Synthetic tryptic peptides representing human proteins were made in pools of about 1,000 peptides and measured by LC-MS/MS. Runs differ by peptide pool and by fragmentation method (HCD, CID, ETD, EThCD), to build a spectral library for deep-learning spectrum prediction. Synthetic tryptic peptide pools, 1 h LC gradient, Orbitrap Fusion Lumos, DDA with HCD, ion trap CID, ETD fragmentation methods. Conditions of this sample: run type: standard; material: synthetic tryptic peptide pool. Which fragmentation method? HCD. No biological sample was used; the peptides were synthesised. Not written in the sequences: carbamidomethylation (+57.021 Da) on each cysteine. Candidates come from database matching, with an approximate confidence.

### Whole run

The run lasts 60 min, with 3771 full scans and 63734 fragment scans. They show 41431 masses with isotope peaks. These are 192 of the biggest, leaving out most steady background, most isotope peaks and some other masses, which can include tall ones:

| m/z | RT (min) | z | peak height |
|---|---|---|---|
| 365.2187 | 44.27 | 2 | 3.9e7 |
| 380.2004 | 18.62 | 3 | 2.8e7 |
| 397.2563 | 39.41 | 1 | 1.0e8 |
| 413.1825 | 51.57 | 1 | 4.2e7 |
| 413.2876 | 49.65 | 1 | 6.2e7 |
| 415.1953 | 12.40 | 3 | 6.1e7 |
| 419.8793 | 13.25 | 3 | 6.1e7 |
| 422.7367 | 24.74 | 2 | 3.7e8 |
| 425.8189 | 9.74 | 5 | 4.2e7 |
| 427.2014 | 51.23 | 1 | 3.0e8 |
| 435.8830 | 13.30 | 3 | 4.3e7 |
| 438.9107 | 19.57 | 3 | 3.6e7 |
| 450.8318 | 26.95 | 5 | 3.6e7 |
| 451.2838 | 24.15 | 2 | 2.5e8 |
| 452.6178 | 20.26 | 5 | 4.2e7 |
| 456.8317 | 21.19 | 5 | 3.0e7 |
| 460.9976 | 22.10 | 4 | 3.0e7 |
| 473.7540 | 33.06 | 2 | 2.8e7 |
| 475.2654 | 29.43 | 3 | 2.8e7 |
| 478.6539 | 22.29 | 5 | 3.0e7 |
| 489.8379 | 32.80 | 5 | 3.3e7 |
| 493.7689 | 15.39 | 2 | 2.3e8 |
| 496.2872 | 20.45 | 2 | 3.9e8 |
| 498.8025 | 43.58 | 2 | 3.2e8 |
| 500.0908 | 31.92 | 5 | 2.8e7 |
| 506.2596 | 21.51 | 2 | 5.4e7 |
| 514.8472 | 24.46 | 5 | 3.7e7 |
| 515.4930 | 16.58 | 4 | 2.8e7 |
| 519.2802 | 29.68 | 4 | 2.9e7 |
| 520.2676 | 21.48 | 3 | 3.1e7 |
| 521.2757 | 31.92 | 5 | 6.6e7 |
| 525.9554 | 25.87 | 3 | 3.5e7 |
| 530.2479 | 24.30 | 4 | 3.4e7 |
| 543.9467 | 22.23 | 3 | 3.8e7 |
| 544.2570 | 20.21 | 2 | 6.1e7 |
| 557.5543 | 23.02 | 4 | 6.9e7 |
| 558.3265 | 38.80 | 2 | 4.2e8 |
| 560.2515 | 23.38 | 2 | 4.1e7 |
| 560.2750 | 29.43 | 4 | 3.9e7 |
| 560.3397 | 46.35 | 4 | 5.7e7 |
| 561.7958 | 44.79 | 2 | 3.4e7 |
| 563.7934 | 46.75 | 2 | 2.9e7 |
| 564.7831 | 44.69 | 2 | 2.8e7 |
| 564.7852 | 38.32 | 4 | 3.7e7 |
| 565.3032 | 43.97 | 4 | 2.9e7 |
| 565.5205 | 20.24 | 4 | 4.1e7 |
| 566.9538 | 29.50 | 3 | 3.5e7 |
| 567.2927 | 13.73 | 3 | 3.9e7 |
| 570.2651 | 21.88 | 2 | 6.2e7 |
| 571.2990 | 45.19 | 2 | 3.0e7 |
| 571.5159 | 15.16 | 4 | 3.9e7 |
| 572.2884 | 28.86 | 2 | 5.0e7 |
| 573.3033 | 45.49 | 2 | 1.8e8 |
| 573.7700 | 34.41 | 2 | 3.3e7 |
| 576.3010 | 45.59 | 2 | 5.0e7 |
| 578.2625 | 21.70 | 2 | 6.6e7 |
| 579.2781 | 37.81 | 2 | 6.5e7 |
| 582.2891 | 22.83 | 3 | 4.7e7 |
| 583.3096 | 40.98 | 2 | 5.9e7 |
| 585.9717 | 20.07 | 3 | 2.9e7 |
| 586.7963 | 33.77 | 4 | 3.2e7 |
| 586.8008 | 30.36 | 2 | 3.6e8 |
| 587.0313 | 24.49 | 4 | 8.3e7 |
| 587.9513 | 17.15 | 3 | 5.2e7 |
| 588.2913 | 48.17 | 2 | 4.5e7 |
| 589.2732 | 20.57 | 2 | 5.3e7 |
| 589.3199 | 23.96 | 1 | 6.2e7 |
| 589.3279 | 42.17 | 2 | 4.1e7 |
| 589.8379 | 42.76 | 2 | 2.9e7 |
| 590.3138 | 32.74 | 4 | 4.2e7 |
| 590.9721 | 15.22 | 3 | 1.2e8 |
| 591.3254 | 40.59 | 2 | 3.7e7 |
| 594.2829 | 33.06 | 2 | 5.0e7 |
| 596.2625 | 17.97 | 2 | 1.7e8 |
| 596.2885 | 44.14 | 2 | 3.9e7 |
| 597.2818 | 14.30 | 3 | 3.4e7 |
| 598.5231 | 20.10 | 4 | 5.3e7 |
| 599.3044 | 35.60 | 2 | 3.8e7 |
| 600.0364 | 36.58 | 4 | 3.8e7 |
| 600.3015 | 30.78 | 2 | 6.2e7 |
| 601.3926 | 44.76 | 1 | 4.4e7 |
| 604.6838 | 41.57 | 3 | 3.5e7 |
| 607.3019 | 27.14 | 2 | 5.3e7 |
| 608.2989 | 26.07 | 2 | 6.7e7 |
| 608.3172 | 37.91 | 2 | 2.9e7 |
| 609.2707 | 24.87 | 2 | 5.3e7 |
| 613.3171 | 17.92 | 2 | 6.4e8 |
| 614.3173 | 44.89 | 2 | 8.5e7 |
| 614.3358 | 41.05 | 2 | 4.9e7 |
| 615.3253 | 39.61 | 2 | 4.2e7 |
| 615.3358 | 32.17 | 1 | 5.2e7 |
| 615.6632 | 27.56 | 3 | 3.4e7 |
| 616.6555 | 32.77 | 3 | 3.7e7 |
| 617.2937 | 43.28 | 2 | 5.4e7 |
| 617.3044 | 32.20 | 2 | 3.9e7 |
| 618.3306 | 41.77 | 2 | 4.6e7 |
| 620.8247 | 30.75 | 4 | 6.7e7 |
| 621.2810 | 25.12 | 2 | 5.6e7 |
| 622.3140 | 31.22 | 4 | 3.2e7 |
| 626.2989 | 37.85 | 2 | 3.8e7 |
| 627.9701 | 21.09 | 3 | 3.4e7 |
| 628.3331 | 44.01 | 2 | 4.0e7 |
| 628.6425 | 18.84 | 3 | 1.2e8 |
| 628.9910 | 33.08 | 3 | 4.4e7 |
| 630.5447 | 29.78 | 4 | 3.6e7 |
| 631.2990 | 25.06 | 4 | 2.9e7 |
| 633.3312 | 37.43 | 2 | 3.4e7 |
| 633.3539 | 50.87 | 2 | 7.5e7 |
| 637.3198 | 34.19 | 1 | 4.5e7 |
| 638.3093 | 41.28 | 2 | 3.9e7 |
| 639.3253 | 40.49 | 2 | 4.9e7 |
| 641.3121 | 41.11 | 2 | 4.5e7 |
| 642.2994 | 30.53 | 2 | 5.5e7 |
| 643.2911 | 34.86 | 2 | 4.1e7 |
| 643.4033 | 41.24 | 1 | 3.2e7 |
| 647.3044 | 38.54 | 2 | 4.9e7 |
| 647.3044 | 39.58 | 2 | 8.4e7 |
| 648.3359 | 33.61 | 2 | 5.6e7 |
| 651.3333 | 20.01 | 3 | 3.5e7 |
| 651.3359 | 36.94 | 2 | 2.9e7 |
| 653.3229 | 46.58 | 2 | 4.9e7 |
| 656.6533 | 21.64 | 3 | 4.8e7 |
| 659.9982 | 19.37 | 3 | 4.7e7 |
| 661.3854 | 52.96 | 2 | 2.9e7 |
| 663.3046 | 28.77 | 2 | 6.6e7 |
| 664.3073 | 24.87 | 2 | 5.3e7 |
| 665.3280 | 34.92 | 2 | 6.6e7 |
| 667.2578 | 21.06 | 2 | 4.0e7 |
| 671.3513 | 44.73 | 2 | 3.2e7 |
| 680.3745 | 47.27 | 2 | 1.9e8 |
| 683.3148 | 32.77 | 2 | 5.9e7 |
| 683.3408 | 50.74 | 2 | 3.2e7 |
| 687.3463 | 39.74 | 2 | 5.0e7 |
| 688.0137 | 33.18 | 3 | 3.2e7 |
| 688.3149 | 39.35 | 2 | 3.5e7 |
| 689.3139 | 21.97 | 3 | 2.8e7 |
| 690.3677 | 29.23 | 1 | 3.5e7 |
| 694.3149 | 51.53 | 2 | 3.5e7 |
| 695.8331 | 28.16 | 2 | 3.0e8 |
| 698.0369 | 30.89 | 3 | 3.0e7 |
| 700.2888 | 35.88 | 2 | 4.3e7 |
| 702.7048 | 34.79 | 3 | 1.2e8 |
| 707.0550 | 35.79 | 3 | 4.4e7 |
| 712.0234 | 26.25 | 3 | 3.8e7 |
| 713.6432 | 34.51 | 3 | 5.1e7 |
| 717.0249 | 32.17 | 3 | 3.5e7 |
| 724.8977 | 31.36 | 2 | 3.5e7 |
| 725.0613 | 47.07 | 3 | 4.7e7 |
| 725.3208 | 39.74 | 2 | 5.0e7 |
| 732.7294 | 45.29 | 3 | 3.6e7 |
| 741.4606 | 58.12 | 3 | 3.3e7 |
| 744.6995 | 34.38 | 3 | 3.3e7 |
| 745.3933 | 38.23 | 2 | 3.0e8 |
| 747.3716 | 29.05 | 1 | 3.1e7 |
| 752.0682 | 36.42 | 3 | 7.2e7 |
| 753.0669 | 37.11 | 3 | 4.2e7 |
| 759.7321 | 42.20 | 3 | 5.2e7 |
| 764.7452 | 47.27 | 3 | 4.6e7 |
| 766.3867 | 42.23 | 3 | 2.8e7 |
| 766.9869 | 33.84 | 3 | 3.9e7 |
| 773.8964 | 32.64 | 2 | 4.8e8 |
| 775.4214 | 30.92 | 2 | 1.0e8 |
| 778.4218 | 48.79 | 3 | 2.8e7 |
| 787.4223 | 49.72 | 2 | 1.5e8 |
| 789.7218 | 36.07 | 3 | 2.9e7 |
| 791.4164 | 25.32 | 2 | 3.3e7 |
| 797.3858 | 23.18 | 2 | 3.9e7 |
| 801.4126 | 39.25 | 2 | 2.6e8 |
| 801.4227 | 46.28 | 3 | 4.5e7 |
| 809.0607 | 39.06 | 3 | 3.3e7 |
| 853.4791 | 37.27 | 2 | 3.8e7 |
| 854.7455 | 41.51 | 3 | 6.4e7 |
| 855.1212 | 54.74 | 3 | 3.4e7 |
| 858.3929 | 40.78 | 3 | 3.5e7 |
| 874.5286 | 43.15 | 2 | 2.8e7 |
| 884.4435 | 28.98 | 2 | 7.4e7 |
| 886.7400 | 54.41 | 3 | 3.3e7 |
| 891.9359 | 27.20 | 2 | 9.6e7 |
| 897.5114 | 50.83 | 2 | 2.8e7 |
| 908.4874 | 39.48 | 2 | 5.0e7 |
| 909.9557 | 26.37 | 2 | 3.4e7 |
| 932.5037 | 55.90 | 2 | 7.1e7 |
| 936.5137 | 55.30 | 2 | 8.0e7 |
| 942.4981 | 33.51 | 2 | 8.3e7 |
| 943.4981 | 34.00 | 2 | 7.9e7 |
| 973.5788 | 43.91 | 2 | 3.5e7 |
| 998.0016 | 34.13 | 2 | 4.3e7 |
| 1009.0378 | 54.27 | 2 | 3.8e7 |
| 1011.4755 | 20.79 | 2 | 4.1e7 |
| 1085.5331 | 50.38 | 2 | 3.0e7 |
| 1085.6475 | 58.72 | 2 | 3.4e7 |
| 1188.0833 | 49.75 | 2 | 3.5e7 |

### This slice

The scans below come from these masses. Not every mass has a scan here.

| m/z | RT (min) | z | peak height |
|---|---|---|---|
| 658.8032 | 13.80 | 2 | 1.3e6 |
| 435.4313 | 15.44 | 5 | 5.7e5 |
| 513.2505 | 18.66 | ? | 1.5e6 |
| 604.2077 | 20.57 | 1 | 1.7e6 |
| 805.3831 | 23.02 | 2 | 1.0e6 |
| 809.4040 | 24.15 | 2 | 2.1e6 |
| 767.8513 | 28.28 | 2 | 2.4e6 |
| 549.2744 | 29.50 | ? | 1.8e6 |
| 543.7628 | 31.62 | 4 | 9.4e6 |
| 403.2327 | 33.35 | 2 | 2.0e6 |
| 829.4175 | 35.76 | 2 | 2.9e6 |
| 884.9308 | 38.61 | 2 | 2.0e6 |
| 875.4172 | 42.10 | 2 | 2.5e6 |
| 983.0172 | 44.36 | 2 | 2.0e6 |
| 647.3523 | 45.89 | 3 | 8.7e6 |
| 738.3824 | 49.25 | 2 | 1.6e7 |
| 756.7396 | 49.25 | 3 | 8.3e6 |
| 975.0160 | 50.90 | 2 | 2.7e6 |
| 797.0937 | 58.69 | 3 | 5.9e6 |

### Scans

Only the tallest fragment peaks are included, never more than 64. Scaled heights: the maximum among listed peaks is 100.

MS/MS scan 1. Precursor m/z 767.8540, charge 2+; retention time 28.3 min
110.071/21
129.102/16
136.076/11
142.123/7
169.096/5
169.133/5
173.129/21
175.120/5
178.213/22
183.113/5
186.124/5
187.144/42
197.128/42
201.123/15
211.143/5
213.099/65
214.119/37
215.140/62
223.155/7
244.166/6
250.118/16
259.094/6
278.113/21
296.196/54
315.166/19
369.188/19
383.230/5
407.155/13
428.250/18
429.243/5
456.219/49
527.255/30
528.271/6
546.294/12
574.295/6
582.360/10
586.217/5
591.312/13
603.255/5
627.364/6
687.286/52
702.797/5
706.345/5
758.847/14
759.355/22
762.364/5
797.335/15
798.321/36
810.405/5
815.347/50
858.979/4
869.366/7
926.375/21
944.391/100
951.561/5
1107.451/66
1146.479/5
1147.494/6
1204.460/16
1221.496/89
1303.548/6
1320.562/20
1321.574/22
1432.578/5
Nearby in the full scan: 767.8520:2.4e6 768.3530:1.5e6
Matches:
1. LTVNYEQCASGVHG (99%)
Annotation: 944.391 -> y(9), 1221.496 -> y(11), 1107.451 -> y(10), 213.099 -> y(2), 215.140 -> b(2), 296.196 -> b(3)-H2O, 687.286 -> y(7), 815.347 -> y(8), 456.219 -> y(5), 187.144 -> a(2), 197.128 -> b(2)-H2O, 214.119 -> internal-VN, 798.321 -> y(8)-NH3, 527.255 -> y(6), 1321.574 -> y(12) isotope, 759.355 -> p-H2O++ isotope, 926.375 -> y(9)-H2O, 173.129 -> internal-TV-CO, 278.113 -> internal-NY, 110.071 -> H immonium, 1320.562 -> y(12), 315.166 -> internal-TVN, 369.188 -> y(4), 428.250 -> b(4), 250.118 -> internal-NY-CO, 1204.460 -> y(11)-NH3, 201.123 -> internal-TV, 797.335 -> y(8)-H2O, 758.847 -> p-H2O++, 407.155 -> internal-NYE, 591.312 -> b(5), 136.076 -> Y immonium, 574.295 -> b(5)-NH3, 1303.548 -> y(12)-NH3, 183.113 -> internal-TV-H2O, 186.124 -> internal-VN-CO, 702.797 -> y(13)-NH3++

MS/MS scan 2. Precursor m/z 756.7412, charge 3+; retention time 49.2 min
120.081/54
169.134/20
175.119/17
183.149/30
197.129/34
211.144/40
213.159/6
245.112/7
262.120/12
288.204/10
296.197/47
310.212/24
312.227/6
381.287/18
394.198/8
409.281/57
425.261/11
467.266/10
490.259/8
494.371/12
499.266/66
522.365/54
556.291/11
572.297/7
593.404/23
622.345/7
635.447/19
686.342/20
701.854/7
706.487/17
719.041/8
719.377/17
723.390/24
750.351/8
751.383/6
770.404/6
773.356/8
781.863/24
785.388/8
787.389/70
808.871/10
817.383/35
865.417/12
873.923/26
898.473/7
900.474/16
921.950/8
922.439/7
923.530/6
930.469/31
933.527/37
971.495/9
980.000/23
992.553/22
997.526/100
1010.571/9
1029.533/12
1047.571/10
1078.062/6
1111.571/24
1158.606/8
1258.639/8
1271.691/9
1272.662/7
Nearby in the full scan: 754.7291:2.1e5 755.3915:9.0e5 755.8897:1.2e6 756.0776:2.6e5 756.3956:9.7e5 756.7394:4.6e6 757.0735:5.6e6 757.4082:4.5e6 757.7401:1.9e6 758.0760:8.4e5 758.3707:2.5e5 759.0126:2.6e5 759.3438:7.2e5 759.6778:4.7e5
Matches:
1. IPVVLLACGSFNPITNM[Oxidation]HLR (99%)
Annotation: 997.526 -> y(8), 787.389 -> y(6), 499.266 -> y(8)++, 409.281 -> b(4), 120.081 -> F immonium, 522.365 -> b(5), 296.197 -> internal-PVV, 211.144 -> b(2), 933.527 -> y(8)-CH4SO, 817.383 -> y(14)++, 197.129 -> internal-PV, 930.469 -> y(16)++, 183.149 -> a(2), 873.923 -> y(15)++, 723.390 -> y(6)-CH4SO, 310.212 -> b(3), 1111.571 -> y(9), 781.863 -> y(13)++, 593.404 -> internal-PVVLLA, 980.000 -> y(17)++, 992.553 -> b(10)-H2O, 686.342 -> y(5), 169.134 -> internal-PV-CO, 635.447 -> b(6), 381.287 -> a(4), 719.377 -> y(19)+++ isotope, 175.119 -> y(1), 706.487 -> b(7), 900.474 -> y(7), 262.120 -> internal-FN, 1029.533 -> y(18)++, 494.371 -> a(5), 865.417 -> y(15)-NH3++, 425.261 -> y(3), 556.291 -> y(9)++, 467.266 -> y(8)-CH4SO++, 288.204 -> y(2), 1047.571 -> y(9)-CH4SO, 808.871 -> y(14)-NH3++, 971.495 -> y(17)-NH3++, 1010.571 -> b(10), 1271.691 -> b(12), 719.041 -> y(19)+++, 921.950 -> y(16)-NH3++, 490.259 -> y(8)-H2O++, 394.198 -> y(6)++, 785.388 -> y(14)-CH4SO++, 773.356 -> y(13)-NH3++, 1258.639 -> y(10), 898.473 -> y(16)-CH4SO++, 622.345 -> y(5)-CH4SO, 922.439 -> y(16)-NH3++ isotope, 701.854 -> y(12)++, 572.297 -> y(4), 923.530 -> b(9), 1078.062 -> y(19)++, 312.227 -> internal-VVL, 213.159 -> internal-VL

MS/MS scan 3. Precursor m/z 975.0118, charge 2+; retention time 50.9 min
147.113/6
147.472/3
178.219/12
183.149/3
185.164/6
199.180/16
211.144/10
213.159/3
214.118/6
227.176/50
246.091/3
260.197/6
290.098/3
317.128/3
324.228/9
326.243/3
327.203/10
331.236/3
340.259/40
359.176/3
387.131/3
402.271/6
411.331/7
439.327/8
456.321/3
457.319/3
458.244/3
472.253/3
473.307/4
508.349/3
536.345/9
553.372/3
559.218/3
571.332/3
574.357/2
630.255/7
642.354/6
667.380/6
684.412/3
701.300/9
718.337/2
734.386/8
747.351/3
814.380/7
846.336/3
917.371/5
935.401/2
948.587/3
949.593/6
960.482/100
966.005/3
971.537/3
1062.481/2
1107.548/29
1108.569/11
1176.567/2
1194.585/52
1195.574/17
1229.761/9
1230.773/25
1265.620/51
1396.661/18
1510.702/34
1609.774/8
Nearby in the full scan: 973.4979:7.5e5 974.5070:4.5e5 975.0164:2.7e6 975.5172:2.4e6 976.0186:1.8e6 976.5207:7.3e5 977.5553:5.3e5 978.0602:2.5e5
Matches:
1. LILVNMASFPECTAAAIK (90%)
Annotation: 960.482 -> y(9), 1194.585 -> y(11), 1265.620 -> y(12), 227.176 -> b(2), 340.259 -> b(3), 1510.702 -> y(14), 1107.548 -> y(10), 1396.661 -> y(13), 1195.574 -> y(11) isotope, 199.180 -> a(2), 1108.569 -> y(10) isotope, 327.203 -> internal-LVN, 536.345 -> b(5)-NH3, 1609.774 -> y(15), 734.386 -> y(7), 439.327 -> b(4), 411.331 -> a(4), 630.255 -> internal-PECTAA, 667.380 -> b(6)-NH3, 402.271 -> y(4), 147.113 -> y(1), 260.197 -> y(2), 185.164 -> internal-LV-CO, 214.118 -> internal-VN, 473.307 -> y(5), 326.243 -> internal-ILV, 246.091 -> internal-NM, 213.159 -> internal-LV, 317.128 -> internal-NMA, 331.236 -> y(3), 458.244 -> internal-LVNM, 966.005 -> p-H2O++, 559.218 -> internal-PECTA, 387.131 -> internal-PEC, 971.537 -> b(9)-H2O, 684.412 -> b(6), 553.372 -> b(5), 1176.567 -> y(11)-H2O, 574.357 -> y(6)

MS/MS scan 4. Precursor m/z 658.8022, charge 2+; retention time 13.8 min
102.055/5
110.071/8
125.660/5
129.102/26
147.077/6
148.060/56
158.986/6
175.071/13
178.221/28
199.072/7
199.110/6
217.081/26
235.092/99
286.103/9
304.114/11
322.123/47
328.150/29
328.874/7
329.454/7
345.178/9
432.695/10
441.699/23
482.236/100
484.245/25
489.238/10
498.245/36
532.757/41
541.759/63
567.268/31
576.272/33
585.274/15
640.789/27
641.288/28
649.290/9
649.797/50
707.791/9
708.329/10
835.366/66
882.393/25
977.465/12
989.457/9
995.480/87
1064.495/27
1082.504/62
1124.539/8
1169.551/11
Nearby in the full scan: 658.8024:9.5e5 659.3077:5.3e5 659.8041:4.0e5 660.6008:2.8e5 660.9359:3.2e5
Matches:
1. KSEHPESSLSSE (99%)
Annotation: 482.236 -> b(4), 235.092 -> y(2), 995.480 -> b(9), 835.366 -> y(8), 541.759 -> b(10)++, 1082.504 -> b(10), 148.060 -> y(1), 649.797 -> p-H2O++, 322.123 -> y(3), 532.757 -> b(10)-H2O++, 498.245 -> b(9)++, 576.272 -> b(11)-H2O++, 328.150 -> b(3)-NH3, 1064.495 -> b(10)-H2O, 217.081 -> y(2)-H2O, 882.393 -> b(8), 441.699 -> b(8)++, 585.274 -> b(11)++, 175.071 -> internal-SS, 977.465 -> b(9)-H2O, 304.114 -> y(3)-H2O, 1169.551 -> b(11), 432.695 -> b(8)-H2O++, 489.238 -> b(9)-H2O++, 708.329 -> b(6), 345.178 -> b(3), 110.071 -> H immonium, 199.110 -> b(2)-NH3, 147.077 -> internal-SS-CO, 102.055 -> E immonium

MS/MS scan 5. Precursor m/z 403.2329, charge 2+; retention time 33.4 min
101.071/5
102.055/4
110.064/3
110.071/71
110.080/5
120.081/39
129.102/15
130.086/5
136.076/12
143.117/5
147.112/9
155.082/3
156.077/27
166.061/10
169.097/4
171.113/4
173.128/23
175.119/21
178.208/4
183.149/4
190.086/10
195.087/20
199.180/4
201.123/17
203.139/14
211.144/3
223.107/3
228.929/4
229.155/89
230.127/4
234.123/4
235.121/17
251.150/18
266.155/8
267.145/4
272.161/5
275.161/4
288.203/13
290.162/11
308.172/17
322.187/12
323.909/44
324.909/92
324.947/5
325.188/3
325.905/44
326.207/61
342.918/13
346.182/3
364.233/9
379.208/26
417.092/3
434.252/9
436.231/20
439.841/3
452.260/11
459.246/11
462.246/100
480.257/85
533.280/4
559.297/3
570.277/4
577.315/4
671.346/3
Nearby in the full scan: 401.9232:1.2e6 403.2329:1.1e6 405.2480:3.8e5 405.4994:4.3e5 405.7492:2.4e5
Matches:
1. HGLATPPL (70%)
2. LAHGTPPL (30%)
Annotation for the first candidate: 462.246 -> b(5)-H2O, 229.155 -> y(2), 480.257 -> b(5), 110.071 -> H immonium, 326.207 -> y(3), 379.208 -> b(4), 195.087 -> b(2), 308.172 -> b(3), 452.260 -> a(5), 290.162 -> b(3)-H2O, 143.117 -> internal-GL-CO, 171.113 -> internal-GL, 577.315 -> b(6), 211.144 -> y(2)-H2O, 559.297 -> b(6)-H2O

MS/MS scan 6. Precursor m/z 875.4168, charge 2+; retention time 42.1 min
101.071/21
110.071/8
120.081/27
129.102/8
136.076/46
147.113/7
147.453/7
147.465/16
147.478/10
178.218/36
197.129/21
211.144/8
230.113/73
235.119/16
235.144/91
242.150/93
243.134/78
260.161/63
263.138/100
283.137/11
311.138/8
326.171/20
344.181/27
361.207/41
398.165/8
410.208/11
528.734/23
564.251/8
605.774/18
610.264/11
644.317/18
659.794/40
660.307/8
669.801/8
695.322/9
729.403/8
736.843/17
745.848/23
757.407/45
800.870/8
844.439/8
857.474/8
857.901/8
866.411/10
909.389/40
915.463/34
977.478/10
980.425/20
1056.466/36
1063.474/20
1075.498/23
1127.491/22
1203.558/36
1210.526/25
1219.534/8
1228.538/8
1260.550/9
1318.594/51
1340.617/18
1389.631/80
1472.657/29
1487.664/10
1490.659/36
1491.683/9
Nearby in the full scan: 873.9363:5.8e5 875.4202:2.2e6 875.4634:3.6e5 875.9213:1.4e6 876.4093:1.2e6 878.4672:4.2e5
Matches:
1. VYFPHLSACQDATQL (99%)
Annotation: 263.138 -> b(2), 242.150 -> y(2)-H2O, 235.144 -> a(2), 1389.631 -> b(12), 243.134 -> y(2)-NH3, 230.113 -> internal-TQ, 260.161 -> y(2), 1318.594 -> b(11), 136.076 -> Y immonium, 757.407 -> b(6), 361.207 -> y(3), 659.794 -> b(11)++, 1490.659 -> b(13), 1203.558 -> b(10), 915.463 -> b(8), 1472.657 -> b(13)-H2O, 344.181 -> y(3)-NH3, 120.081 -> F immonium, 745.848 -> b(13)++, 1075.498 -> b(9), 101.071 -> Q immonium, 1340.617 -> y(12), 644.317 -> b(5), 736.843 -> b(13)-H2O++, 235.119 -> internal-PH, 410.208 -> b(3), 866.411 -> p-H2O++, 1487.664 -> y(13), 1491.683 -> b(13) isotope, 695.322 -> b(12)++, 800.870 -> b(14)-H2O++, 844.439 -> b(7), 729.403 -> a(6), 311.138 -> internal-YF, 660.307 -> b(11)++ isotope, 110.071 -> H immonium

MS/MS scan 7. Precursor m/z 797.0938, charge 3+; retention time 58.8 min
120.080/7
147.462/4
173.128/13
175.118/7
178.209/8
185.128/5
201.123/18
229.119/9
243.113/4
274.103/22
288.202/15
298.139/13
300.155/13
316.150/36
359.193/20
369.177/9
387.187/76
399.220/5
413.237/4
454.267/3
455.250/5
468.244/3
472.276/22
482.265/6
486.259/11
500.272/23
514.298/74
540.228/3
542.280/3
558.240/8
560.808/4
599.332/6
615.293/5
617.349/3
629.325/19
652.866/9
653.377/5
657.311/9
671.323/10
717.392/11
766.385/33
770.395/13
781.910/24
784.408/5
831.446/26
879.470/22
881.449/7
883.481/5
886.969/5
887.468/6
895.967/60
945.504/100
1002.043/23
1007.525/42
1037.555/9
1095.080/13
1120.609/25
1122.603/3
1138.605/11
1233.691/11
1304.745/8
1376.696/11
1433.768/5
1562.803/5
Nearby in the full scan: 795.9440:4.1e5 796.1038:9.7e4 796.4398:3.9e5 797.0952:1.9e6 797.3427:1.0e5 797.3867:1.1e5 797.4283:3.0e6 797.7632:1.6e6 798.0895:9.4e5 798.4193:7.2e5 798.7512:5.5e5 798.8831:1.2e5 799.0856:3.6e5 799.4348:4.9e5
Matches:
1. LSDAIVEVEEALIQIHDPELR (99%)
Annotation: 945.504 -> y(16)++, 387.187 -> b(4), 514.298 -> y(4), 895.967 -> y(15)++, 1007.525 -> y(8), 316.150 -> b(3), 766.385 -> y(6), 831.446 -> y(14)++, 1120.609 -> y(9), 781.910 -> y(13)++, 500.272 -> b(5), 1002.043 -> y(17)++, 879.470 -> y(7), 472.276 -> a(5), 274.103 -> internal-SDA, 359.193 -> a(4), 629.325 -> y(5), 201.123 -> b(2), 288.202 -> y(2), 300.155 -> internal-DAI, 173.128 -> a(2), 1095.080 -> y(19)++, 298.139 -> b(3)-H2O, 717.392 -> y(12)++, 1138.605 -> y(20)++, 1233.691 -> y(10), 229.119 -> internal-VE, 1037.555 -> y(18)++, 652.866 -> y(11)++, 369.177 -> b(4)-H2O, 1304.745 -> y(11), 175.118 -> y(1), 887.468 -> y(15)-H2O++ isotope, 482.265 -> b(5)-H2O, 599.332 -> b(6), 185.128 -> internal-AI, 1562.803 -> y(13), 653.377 -> y(11)++ isotope, 1433.768 -> y(12), 399.220 -> internal-DAIV, 886.969 -> y(15)-H2O++, 413.237 -> internal-AIVE, 560.808 -> y(9)++, 617.349 -> y(10)++

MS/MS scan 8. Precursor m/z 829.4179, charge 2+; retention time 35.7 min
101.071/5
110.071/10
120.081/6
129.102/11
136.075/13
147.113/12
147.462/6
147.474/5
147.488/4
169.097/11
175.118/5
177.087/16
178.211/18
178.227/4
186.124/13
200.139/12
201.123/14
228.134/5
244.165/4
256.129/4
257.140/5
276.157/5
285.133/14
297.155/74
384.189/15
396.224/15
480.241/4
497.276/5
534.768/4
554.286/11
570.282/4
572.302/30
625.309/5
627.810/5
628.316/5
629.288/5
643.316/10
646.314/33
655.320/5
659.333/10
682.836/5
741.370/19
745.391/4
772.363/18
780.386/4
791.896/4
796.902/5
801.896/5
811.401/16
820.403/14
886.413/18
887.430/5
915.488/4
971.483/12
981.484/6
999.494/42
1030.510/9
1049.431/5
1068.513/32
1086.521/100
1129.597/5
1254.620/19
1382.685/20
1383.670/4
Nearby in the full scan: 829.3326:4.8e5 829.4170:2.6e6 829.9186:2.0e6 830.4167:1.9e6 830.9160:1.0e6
Matches:
1. HFSVTAEGGLSPAQVTG (80%)
2. HFSVATEGGLSPAQVTG (15%)
Annotation for the first candidate: 1086.521 -> b(11), 297.155 -> internal-PAQ, 999.494 -> b(10), 1068.513 -> b(11)-H2O, 1382.685 -> b(14), 741.370 -> b(15)++, 1254.620 -> b(13), 772.363 -> b(7), 886.413 -> b(9), 177.087 -> y(2), 396.224 -> internal-PAQV, 384.189 -> internal-SPAQ, 820.403 -> p-H2O++, 201.123 -> internal-VT, 285.133 -> b(2), 971.483 -> a(10), 200.139 -> internal-QV-CO, 554.286 -> b(5)-H2O, 169.097 -> internal-PA, 659.333 -> y(7), 110.071 -> H immonium, 643.316 -> b(6), 981.484 -> b(10)-H2O, 120.081 -> F immonium, 101.071 -> Q immonium, 628.316 -> b(13)++ isotope, 682.836 -> b(14)-H2O++, 276.157 -> y(3), 257.140 -> a(2), 228.134 -> internal-QV, 625.309 -> b(6)-H2O, 627.810 -> b(13)++, 497.276 -> internal-PAQVT, 887.430 -> b(9) isotope, 1383.670 -> b(14) isotope, 534.768 -> b(11)-H2O++, 791.896 -> b(16)++, 256.129 -> internal-SPA

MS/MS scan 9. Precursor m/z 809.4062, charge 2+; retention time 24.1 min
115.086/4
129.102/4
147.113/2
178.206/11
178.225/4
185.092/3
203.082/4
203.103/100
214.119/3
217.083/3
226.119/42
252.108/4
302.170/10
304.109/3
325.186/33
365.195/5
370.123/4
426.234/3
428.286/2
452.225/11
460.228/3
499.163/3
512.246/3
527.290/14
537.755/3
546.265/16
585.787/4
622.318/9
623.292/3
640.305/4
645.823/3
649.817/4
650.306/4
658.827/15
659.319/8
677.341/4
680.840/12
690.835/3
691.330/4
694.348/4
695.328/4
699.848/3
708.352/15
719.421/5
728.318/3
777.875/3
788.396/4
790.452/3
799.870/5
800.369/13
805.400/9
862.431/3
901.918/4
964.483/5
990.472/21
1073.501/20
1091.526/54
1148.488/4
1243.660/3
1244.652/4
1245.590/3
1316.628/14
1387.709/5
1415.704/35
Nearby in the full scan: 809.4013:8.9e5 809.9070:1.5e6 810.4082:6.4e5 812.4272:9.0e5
Matches:
1. NHLSPQQGGATPQVPS (99%)
Annotation: 203.103 -> y(2), 1091.526 -> b(11), 226.119 -> internal-PQ, 1415.704 -> b(14), 325.186 -> internal-PQV, 990.472 -> b(10), 1073.501 -> b(11)-H2O, 546.265 -> b(11)++, 658.827 -> b(13)++, 708.352 -> b(14)++, 527.290 -> y(5), 1316.628 -> b(13), 452.225 -> b(4), 302.170 -> y(3), 805.400 -> b(7), 659.319 -> b(6)-H2O, 365.195 -> b(3), 1387.709 -> a(14), 649.817 -> b(13)-H2O++, 650.306 -> b(13)-NH3++, 585.787 -> b(12)-H2O++, 677.341 -> b(6), 252.108 -> b(2), 699.848 -> b(14)-NH3++, 862.431 -> b(8), 426.234 -> internal-LSPQ, 460.228 -> b(9)++, 537.755 -> b(11)-NH3++, 185.092 -> y(2)-H2O

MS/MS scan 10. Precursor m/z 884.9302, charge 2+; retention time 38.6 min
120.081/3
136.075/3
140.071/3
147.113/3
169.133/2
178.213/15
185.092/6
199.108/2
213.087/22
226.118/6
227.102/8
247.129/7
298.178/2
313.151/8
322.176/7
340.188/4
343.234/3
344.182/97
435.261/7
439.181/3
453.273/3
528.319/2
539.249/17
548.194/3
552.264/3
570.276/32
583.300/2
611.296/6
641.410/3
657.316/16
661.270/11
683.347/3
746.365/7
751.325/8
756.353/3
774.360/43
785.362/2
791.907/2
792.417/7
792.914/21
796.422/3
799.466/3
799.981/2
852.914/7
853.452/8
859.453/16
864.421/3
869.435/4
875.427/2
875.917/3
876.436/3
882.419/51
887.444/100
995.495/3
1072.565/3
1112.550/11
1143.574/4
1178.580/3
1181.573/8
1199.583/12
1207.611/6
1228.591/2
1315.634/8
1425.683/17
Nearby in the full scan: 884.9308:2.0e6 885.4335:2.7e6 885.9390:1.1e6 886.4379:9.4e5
Matches:
1. LISHCYIPQSPEPDL (99%)
Annotation: 887.444 -> b(7), 344.182 -> y(3), 882.419 -> y(8), 774.360 -> b(6), 570.276 -> y(5), 213.087 -> internal-PD, 539.249 -> internal-PQSPE, 1425.683 -> b(12), 859.453 -> a(7), 657.316 -> y(6), 1199.583 -> b(10), 1112.550 -> b(9), 1181.573 -> b(10)-H2O, 227.102 -> internal-PE, 313.151 -> internal-PQS, 247.129 -> y(2), 746.365 -> a(6), 611.296 -> b(5), 185.092 -> internal-SP, 226.118 -> internal-PQ, 869.435 -> b(7)-H2O, 875.917 -> p-H2O++, 552.264 -> y(5)-H2O, 548.194 -> internal-SHCY, 756.353 -> b(6)-H2O, 439.181 -> internal-PEPD, 136.075 -> Y immonium, 995.495 -> y(9), 785.362 -> y(7), 199.108 -> internal-PE-CO, 583.300 -> a(5)

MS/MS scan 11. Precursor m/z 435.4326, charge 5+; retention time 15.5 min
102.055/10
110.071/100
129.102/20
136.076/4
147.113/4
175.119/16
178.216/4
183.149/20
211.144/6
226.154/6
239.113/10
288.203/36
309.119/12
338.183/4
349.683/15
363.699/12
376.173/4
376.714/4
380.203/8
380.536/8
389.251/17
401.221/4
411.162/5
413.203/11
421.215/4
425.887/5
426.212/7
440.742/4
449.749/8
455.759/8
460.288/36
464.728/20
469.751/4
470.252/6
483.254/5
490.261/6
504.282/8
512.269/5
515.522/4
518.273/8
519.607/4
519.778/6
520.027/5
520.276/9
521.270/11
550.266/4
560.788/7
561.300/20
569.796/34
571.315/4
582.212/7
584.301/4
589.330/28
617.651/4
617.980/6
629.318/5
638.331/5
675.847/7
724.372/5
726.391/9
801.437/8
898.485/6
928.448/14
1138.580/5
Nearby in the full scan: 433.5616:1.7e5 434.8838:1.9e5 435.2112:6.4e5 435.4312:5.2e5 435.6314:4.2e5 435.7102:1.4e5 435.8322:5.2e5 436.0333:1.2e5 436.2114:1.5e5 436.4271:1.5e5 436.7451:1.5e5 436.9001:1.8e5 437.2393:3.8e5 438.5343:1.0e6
Matches:
1. PPKTHVTHHPISDHEATLR (50%)
2. PPKTHVTHHPLSDHEATLR (50%)
Annotation for the first candidate: 110.071 -> H immonium, 288.203 -> y(2), 460.288 -> y(4), 569.796 -> y(10)++, 589.330 -> y(5), 183.149 -> internal-PI-CO, 464.728 -> y(8)++, 389.251 -> y(3), 175.119 -> y(1), 928.448 -> y(8), 363.699 -> y(6)++, 521.270 -> y(9)++, 413.203 -> internal-PISD, 102.055 -> E immonium, 239.113 -> internal-TH, 726.391 -> y(6), 380.536 -> y(10)+++ isotope, 449.749 -> b(8)++, 380.203 -> y(10)+++, 518.273 -> b(9)++, 560.788 -> y(10)-H2O++, 211.144 -> internal-PI, 898.485 -> b(8), 226.154 -> internal-PK, 617.980 -> y(16)+++ isotope, 724.372 -> b(13)++, 1138.580 -> y(10), 425.887 -> y(11)+++, 638.331 -> y(11)++, 483.254 -> b(13)+++, 512.269 -> y(9)-H2O++, 629.318 -> b(17)+++, 421.215 -> y(7)++, 338.183 -> internal-THV, 440.742 -> b(8)-H2O++, 376.173 -> internal-THH, 571.315 -> y(5)-H2O, 550.266 -> internal-PISDH, 617.651 -> y(16)+++

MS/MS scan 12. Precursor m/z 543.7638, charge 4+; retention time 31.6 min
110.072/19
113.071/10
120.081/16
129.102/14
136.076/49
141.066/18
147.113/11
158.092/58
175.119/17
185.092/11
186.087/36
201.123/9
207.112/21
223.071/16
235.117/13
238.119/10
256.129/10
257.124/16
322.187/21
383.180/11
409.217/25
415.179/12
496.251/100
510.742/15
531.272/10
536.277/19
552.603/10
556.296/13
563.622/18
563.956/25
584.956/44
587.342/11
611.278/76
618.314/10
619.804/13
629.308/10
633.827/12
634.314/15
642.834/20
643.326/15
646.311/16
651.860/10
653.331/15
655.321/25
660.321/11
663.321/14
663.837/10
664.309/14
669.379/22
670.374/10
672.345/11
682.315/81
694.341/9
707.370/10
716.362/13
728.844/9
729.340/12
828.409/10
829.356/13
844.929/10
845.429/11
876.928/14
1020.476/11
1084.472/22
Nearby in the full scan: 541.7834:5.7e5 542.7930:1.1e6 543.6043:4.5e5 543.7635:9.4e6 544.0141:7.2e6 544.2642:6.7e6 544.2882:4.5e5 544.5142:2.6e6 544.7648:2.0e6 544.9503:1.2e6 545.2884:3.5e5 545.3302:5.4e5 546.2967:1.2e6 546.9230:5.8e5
Matches:
1. NAAYPHLAHLPSAM[Oxidation]ADSSFR (99%)
Annotation: 496.251 -> y(4), 682.315 -> y(6), 611.278 -> y(5), 158.092 -> a(2), 136.076 -> Y immonium, 584.956 -> y(16)+++, 186.087 -> b(2), 409.217 -> y(3), 669.379 -> internal-PHLAHL, 1084.472 -> y(10), 322.187 -> y(2), 536.277 -> b(10)-NH3++, 110.072 -> H immonium, 175.119 -> y(1), 257.124 -> b(3), 120.081 -> F immonium, 664.309 -> y(6)-H2O, 876.928 -> y(16)++, 829.356 -> y(7), 556.296 -> internal-PHLAH, 235.117 -> internal-PH, 415.179 -> y(7)++, 845.429 -> y(16)-CH4SO++ isotope, 185.092 -> internal-PS, 383.180 -> y(7)-CH4SO++, 672.345 -> b(13)++, 1020.476 -> y(10)-CH4SO, 238.119 -> internal-PSA-H2O, 552.603 -> y(15)+++, 670.374 -> internal-PHLAHL isotope, 844.929 -> y(16)-CH4SO++, 828.409 -> y(15)++, 256.129 -> internal-PSA, 663.837 -> b(13)-NH3++

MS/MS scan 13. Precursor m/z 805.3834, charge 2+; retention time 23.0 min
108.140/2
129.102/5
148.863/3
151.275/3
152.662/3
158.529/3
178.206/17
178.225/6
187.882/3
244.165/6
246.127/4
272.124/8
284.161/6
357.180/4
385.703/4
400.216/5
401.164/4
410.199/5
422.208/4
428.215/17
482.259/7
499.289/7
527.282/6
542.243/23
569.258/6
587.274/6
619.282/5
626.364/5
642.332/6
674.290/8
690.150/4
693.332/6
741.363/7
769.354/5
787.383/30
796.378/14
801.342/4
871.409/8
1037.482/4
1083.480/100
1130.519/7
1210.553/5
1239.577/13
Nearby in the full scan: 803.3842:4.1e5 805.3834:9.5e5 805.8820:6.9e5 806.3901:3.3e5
Matches:
1. EAAVGVPDGGDQGGAGPR (90%)
Annotation: 1083.480 -> y(12), 542.243 -> y(12)++, 428.215 -> b(5), 796.378 -> b(9), 1239.577 -> y(14), 871.409 -> y(10), 272.124 -> b(3), 499.289 -> a(6), 642.332 -> y(7), 527.282 -> b(6), 400.216 -> a(5), 410.199 -> b(5)-H2O, 1210.553 -> b(14)

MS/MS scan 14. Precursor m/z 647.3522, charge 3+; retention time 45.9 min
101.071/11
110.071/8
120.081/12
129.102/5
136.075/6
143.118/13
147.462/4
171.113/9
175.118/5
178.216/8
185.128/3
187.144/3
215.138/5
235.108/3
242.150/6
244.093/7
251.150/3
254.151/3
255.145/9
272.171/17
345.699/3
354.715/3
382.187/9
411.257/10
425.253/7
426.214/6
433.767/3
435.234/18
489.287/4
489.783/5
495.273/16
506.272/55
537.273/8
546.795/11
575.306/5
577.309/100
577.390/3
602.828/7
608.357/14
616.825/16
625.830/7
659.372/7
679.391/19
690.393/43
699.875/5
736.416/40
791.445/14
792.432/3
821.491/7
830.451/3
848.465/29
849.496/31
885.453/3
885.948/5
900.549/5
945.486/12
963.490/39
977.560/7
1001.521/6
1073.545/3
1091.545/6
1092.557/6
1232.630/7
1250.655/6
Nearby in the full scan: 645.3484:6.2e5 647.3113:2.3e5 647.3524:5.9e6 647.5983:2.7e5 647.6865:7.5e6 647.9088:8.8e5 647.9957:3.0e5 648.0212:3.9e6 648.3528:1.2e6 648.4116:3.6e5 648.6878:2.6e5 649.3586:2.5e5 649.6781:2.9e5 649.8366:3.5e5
Matches:
1. PFHLLAGLQDGTLAAYPR (99%)
Annotation: 577.309 -> y(5), 506.272 -> y(4), 690.393 -> y(6), 736.416 -> b(7), 963.490 -> y(9), 849.496 -> b(8), 848.465 -> y(8), 679.391 -> b(6), 435.234 -> y(3), 272.171 -> y(2), 495.273 -> b(4), 616.825 -> b(12)-H2O++, 791.445 -> y(7), 608.357 -> b(5), 143.118 -> internal-GL-CO, 945.486 -> y(9)-H2O, 120.081 -> F immonium, 546.795 -> b(10)++, 101.071 -> Q immonium, 255.145 -> y(2)-NH3, 382.187 -> b(3), 171.113 -> internal-GL, 110.071 -> H immonium, 537.273 -> y(10)-H2O++, 977.560 -> b(9), 602.828 -> y(11)++, 244.093 -> internal-QD, 425.253 -> b(8)++, 625.830 -> b(12)++, 1232.630 -> b(12)-H2O, 136.075 -> Y immonium, 1092.557 -> y(10) isotope, 1091.545 -> y(10), 242.150 -> internal-LQ, 1250.655 -> b(12), 175.118 -> y(1), 575.306 -> b(11)++, 215.138 -> internal-TL, 489.287 -> b(9)++, 185.128 -> internal-LA, 235.108 -> internal-AY, 830.451 -> y(8)-H2O, 1073.545 -> y(10)-H2O, 345.699 -> y(6)++, 251.150 -> internal-HL, 187.144 -> internal-TL-CO

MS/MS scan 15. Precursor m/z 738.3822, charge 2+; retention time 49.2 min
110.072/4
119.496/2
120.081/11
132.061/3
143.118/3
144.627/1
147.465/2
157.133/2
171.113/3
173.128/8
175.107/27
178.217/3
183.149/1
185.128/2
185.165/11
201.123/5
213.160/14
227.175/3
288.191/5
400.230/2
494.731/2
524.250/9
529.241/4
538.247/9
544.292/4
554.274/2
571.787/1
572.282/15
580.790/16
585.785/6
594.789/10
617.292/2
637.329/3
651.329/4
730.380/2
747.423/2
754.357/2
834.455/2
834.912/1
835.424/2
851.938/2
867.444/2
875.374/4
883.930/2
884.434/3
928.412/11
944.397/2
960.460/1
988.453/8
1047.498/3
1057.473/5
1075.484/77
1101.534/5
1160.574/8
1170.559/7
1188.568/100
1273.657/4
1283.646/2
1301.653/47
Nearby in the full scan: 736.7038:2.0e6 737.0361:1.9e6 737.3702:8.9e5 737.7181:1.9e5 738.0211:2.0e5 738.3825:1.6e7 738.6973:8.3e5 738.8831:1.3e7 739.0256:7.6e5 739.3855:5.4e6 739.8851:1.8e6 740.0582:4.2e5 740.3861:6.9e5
Matches:
1. SISFHPSGDFILVG (45%)
2. SIFSHPSGDFILVG (40%)
Annotation for the first candidate: 1188.568 -> b(11), 1075.484 -> b(10), 1301.653 -> b(12), 175.107 -> y(2), 572.282 -> b(5), 213.160 -> internal-LV, 120.081 -> F immonium, 928.412 -> b(9), 185.165 -> internal-LV-CO, 594.789 -> b(11)++, 538.247 -> b(10)++, 173.128 -> a(2), 1160.574 -> a(11), 1170.559 -> b(11)-H2O, 585.785 -> b(11)-H2O++, 1057.473 -> b(10)-H2O, 201.123 -> b(2), 288.191 -> y(3), 529.241 -> b(10)-H2O++, 544.292 -> a(5), 110.072 -> H immonium, 651.329 -> b(12)++, 1273.657 -> a(12), 1047.498 -> a(10), 227.175 -> internal-IL, 1283.646 -> b(12)-H2O, 617.292 -> internal-PSGDFI, 554.274 -> b(5)-H2O

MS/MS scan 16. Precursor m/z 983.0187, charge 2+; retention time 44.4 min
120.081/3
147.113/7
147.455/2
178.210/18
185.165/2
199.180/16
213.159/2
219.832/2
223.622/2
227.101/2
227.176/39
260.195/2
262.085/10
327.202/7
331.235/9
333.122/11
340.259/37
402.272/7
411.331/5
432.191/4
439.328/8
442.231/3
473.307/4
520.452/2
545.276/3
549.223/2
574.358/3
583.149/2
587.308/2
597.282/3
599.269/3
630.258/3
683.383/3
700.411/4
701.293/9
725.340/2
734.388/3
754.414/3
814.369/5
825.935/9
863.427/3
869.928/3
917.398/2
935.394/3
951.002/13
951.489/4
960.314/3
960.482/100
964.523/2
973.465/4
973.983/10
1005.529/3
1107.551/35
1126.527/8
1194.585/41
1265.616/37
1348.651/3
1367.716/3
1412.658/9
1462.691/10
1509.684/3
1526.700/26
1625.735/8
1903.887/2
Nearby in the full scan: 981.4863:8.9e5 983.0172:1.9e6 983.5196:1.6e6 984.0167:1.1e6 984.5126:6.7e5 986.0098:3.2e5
Against scan 3, the neutral mass is about 16.01 Da heavier. Shared peaks include that scan's y(4), y(5), y(6), y(7), y(9), y(10), y(11) and y(12). Shifted by that mass: scan 3's b(6) to 700.411, y(13) to 1412.658, y(14) to 1526.700.
Matches:
1. LILVNM[Oxidation]ASFPECTAAAIK (99%)
Annotation: 960.482 -> y(9), 1194.585 -> y(11), 227.176 -> b(2), 340.259 -> b(3), 1265.616 -> y(12), 1107.551 -> y(10), 1526.700 -> y(14), 199.180 -> a(2), 951.002 -> p-CH4SO++, 333.122 -> internal-NM[Oxidation]A, 262.085 -> internal-NM[Oxidation], 1462.691 -> y(14)-CH4SO, 331.235 -> y(3), 1412.658 -> y(13), 439.328 -> b(4), 147.113 -> y(1), 402.272 -> y(4), 327.202 -> internal-LVN, 411.331 -> a(4), 432.191 -> internal-VNM[Oxidation]A, 951.489 -> p-CH4SO++ isotope, 700.411 -> b(6), 473.307 -> y(5), 1348.651 -> y(13)-CH4SO, 754.414 -> b(7)-NH3, 863.427 -> y(8), 120.081 -> F immonium, 630.258 -> internal-PECTAA, 574.358 -> y(6), 683.383 -> b(6)-NH3, 1509.684 -> y(14)-NH3, 734.388 -> y(7), 869.928 -> y(16)++, 545.276 -> y(10)-H2O++, 227.101 -> internal-PE, 213.159 -> internal-LV, 185.165 -> internal-LV-CO, 260.195 -> y(2)

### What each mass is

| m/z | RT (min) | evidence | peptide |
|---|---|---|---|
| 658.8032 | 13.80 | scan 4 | KSEHPESSLSSE |
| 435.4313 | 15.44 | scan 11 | PPKTHVTHHPISDHEATLR (I or L uncertain) |
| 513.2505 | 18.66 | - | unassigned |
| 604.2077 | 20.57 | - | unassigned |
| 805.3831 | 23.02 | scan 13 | EAAVGVPDGGDQGGAGPR |
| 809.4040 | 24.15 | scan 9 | NHLSPQQGGATPQVPS |
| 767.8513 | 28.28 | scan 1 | LTVNYEQCASGVHG |
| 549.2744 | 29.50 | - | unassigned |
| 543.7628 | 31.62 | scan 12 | NAAYPHLAHLPSAM[Oxidation]ADSSFR |
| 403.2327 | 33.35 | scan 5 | HGLATPPL (uncertain) |
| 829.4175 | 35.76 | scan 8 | HFSVTAEGGLSPAQVTG (uncertain) |
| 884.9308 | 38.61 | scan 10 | LISHCYIPQSPEPDL |
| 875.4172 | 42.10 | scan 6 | VYFPHLSACQDATQL |
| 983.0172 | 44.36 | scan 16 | LILVNM[Oxidation]ASFPECTAAAIK |
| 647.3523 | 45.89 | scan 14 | PFHLLAGLQDGTLAAYPR |
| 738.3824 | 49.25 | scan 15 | SISFHPSGDFILVG (only a guess) |
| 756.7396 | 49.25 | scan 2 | IPVVLLACGSFNPITNM[Oxidation]HLR |
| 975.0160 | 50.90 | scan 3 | LILVNMASFPECTAAAIK |
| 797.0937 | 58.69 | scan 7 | LSDAIVEVEEALIQIHDPELR |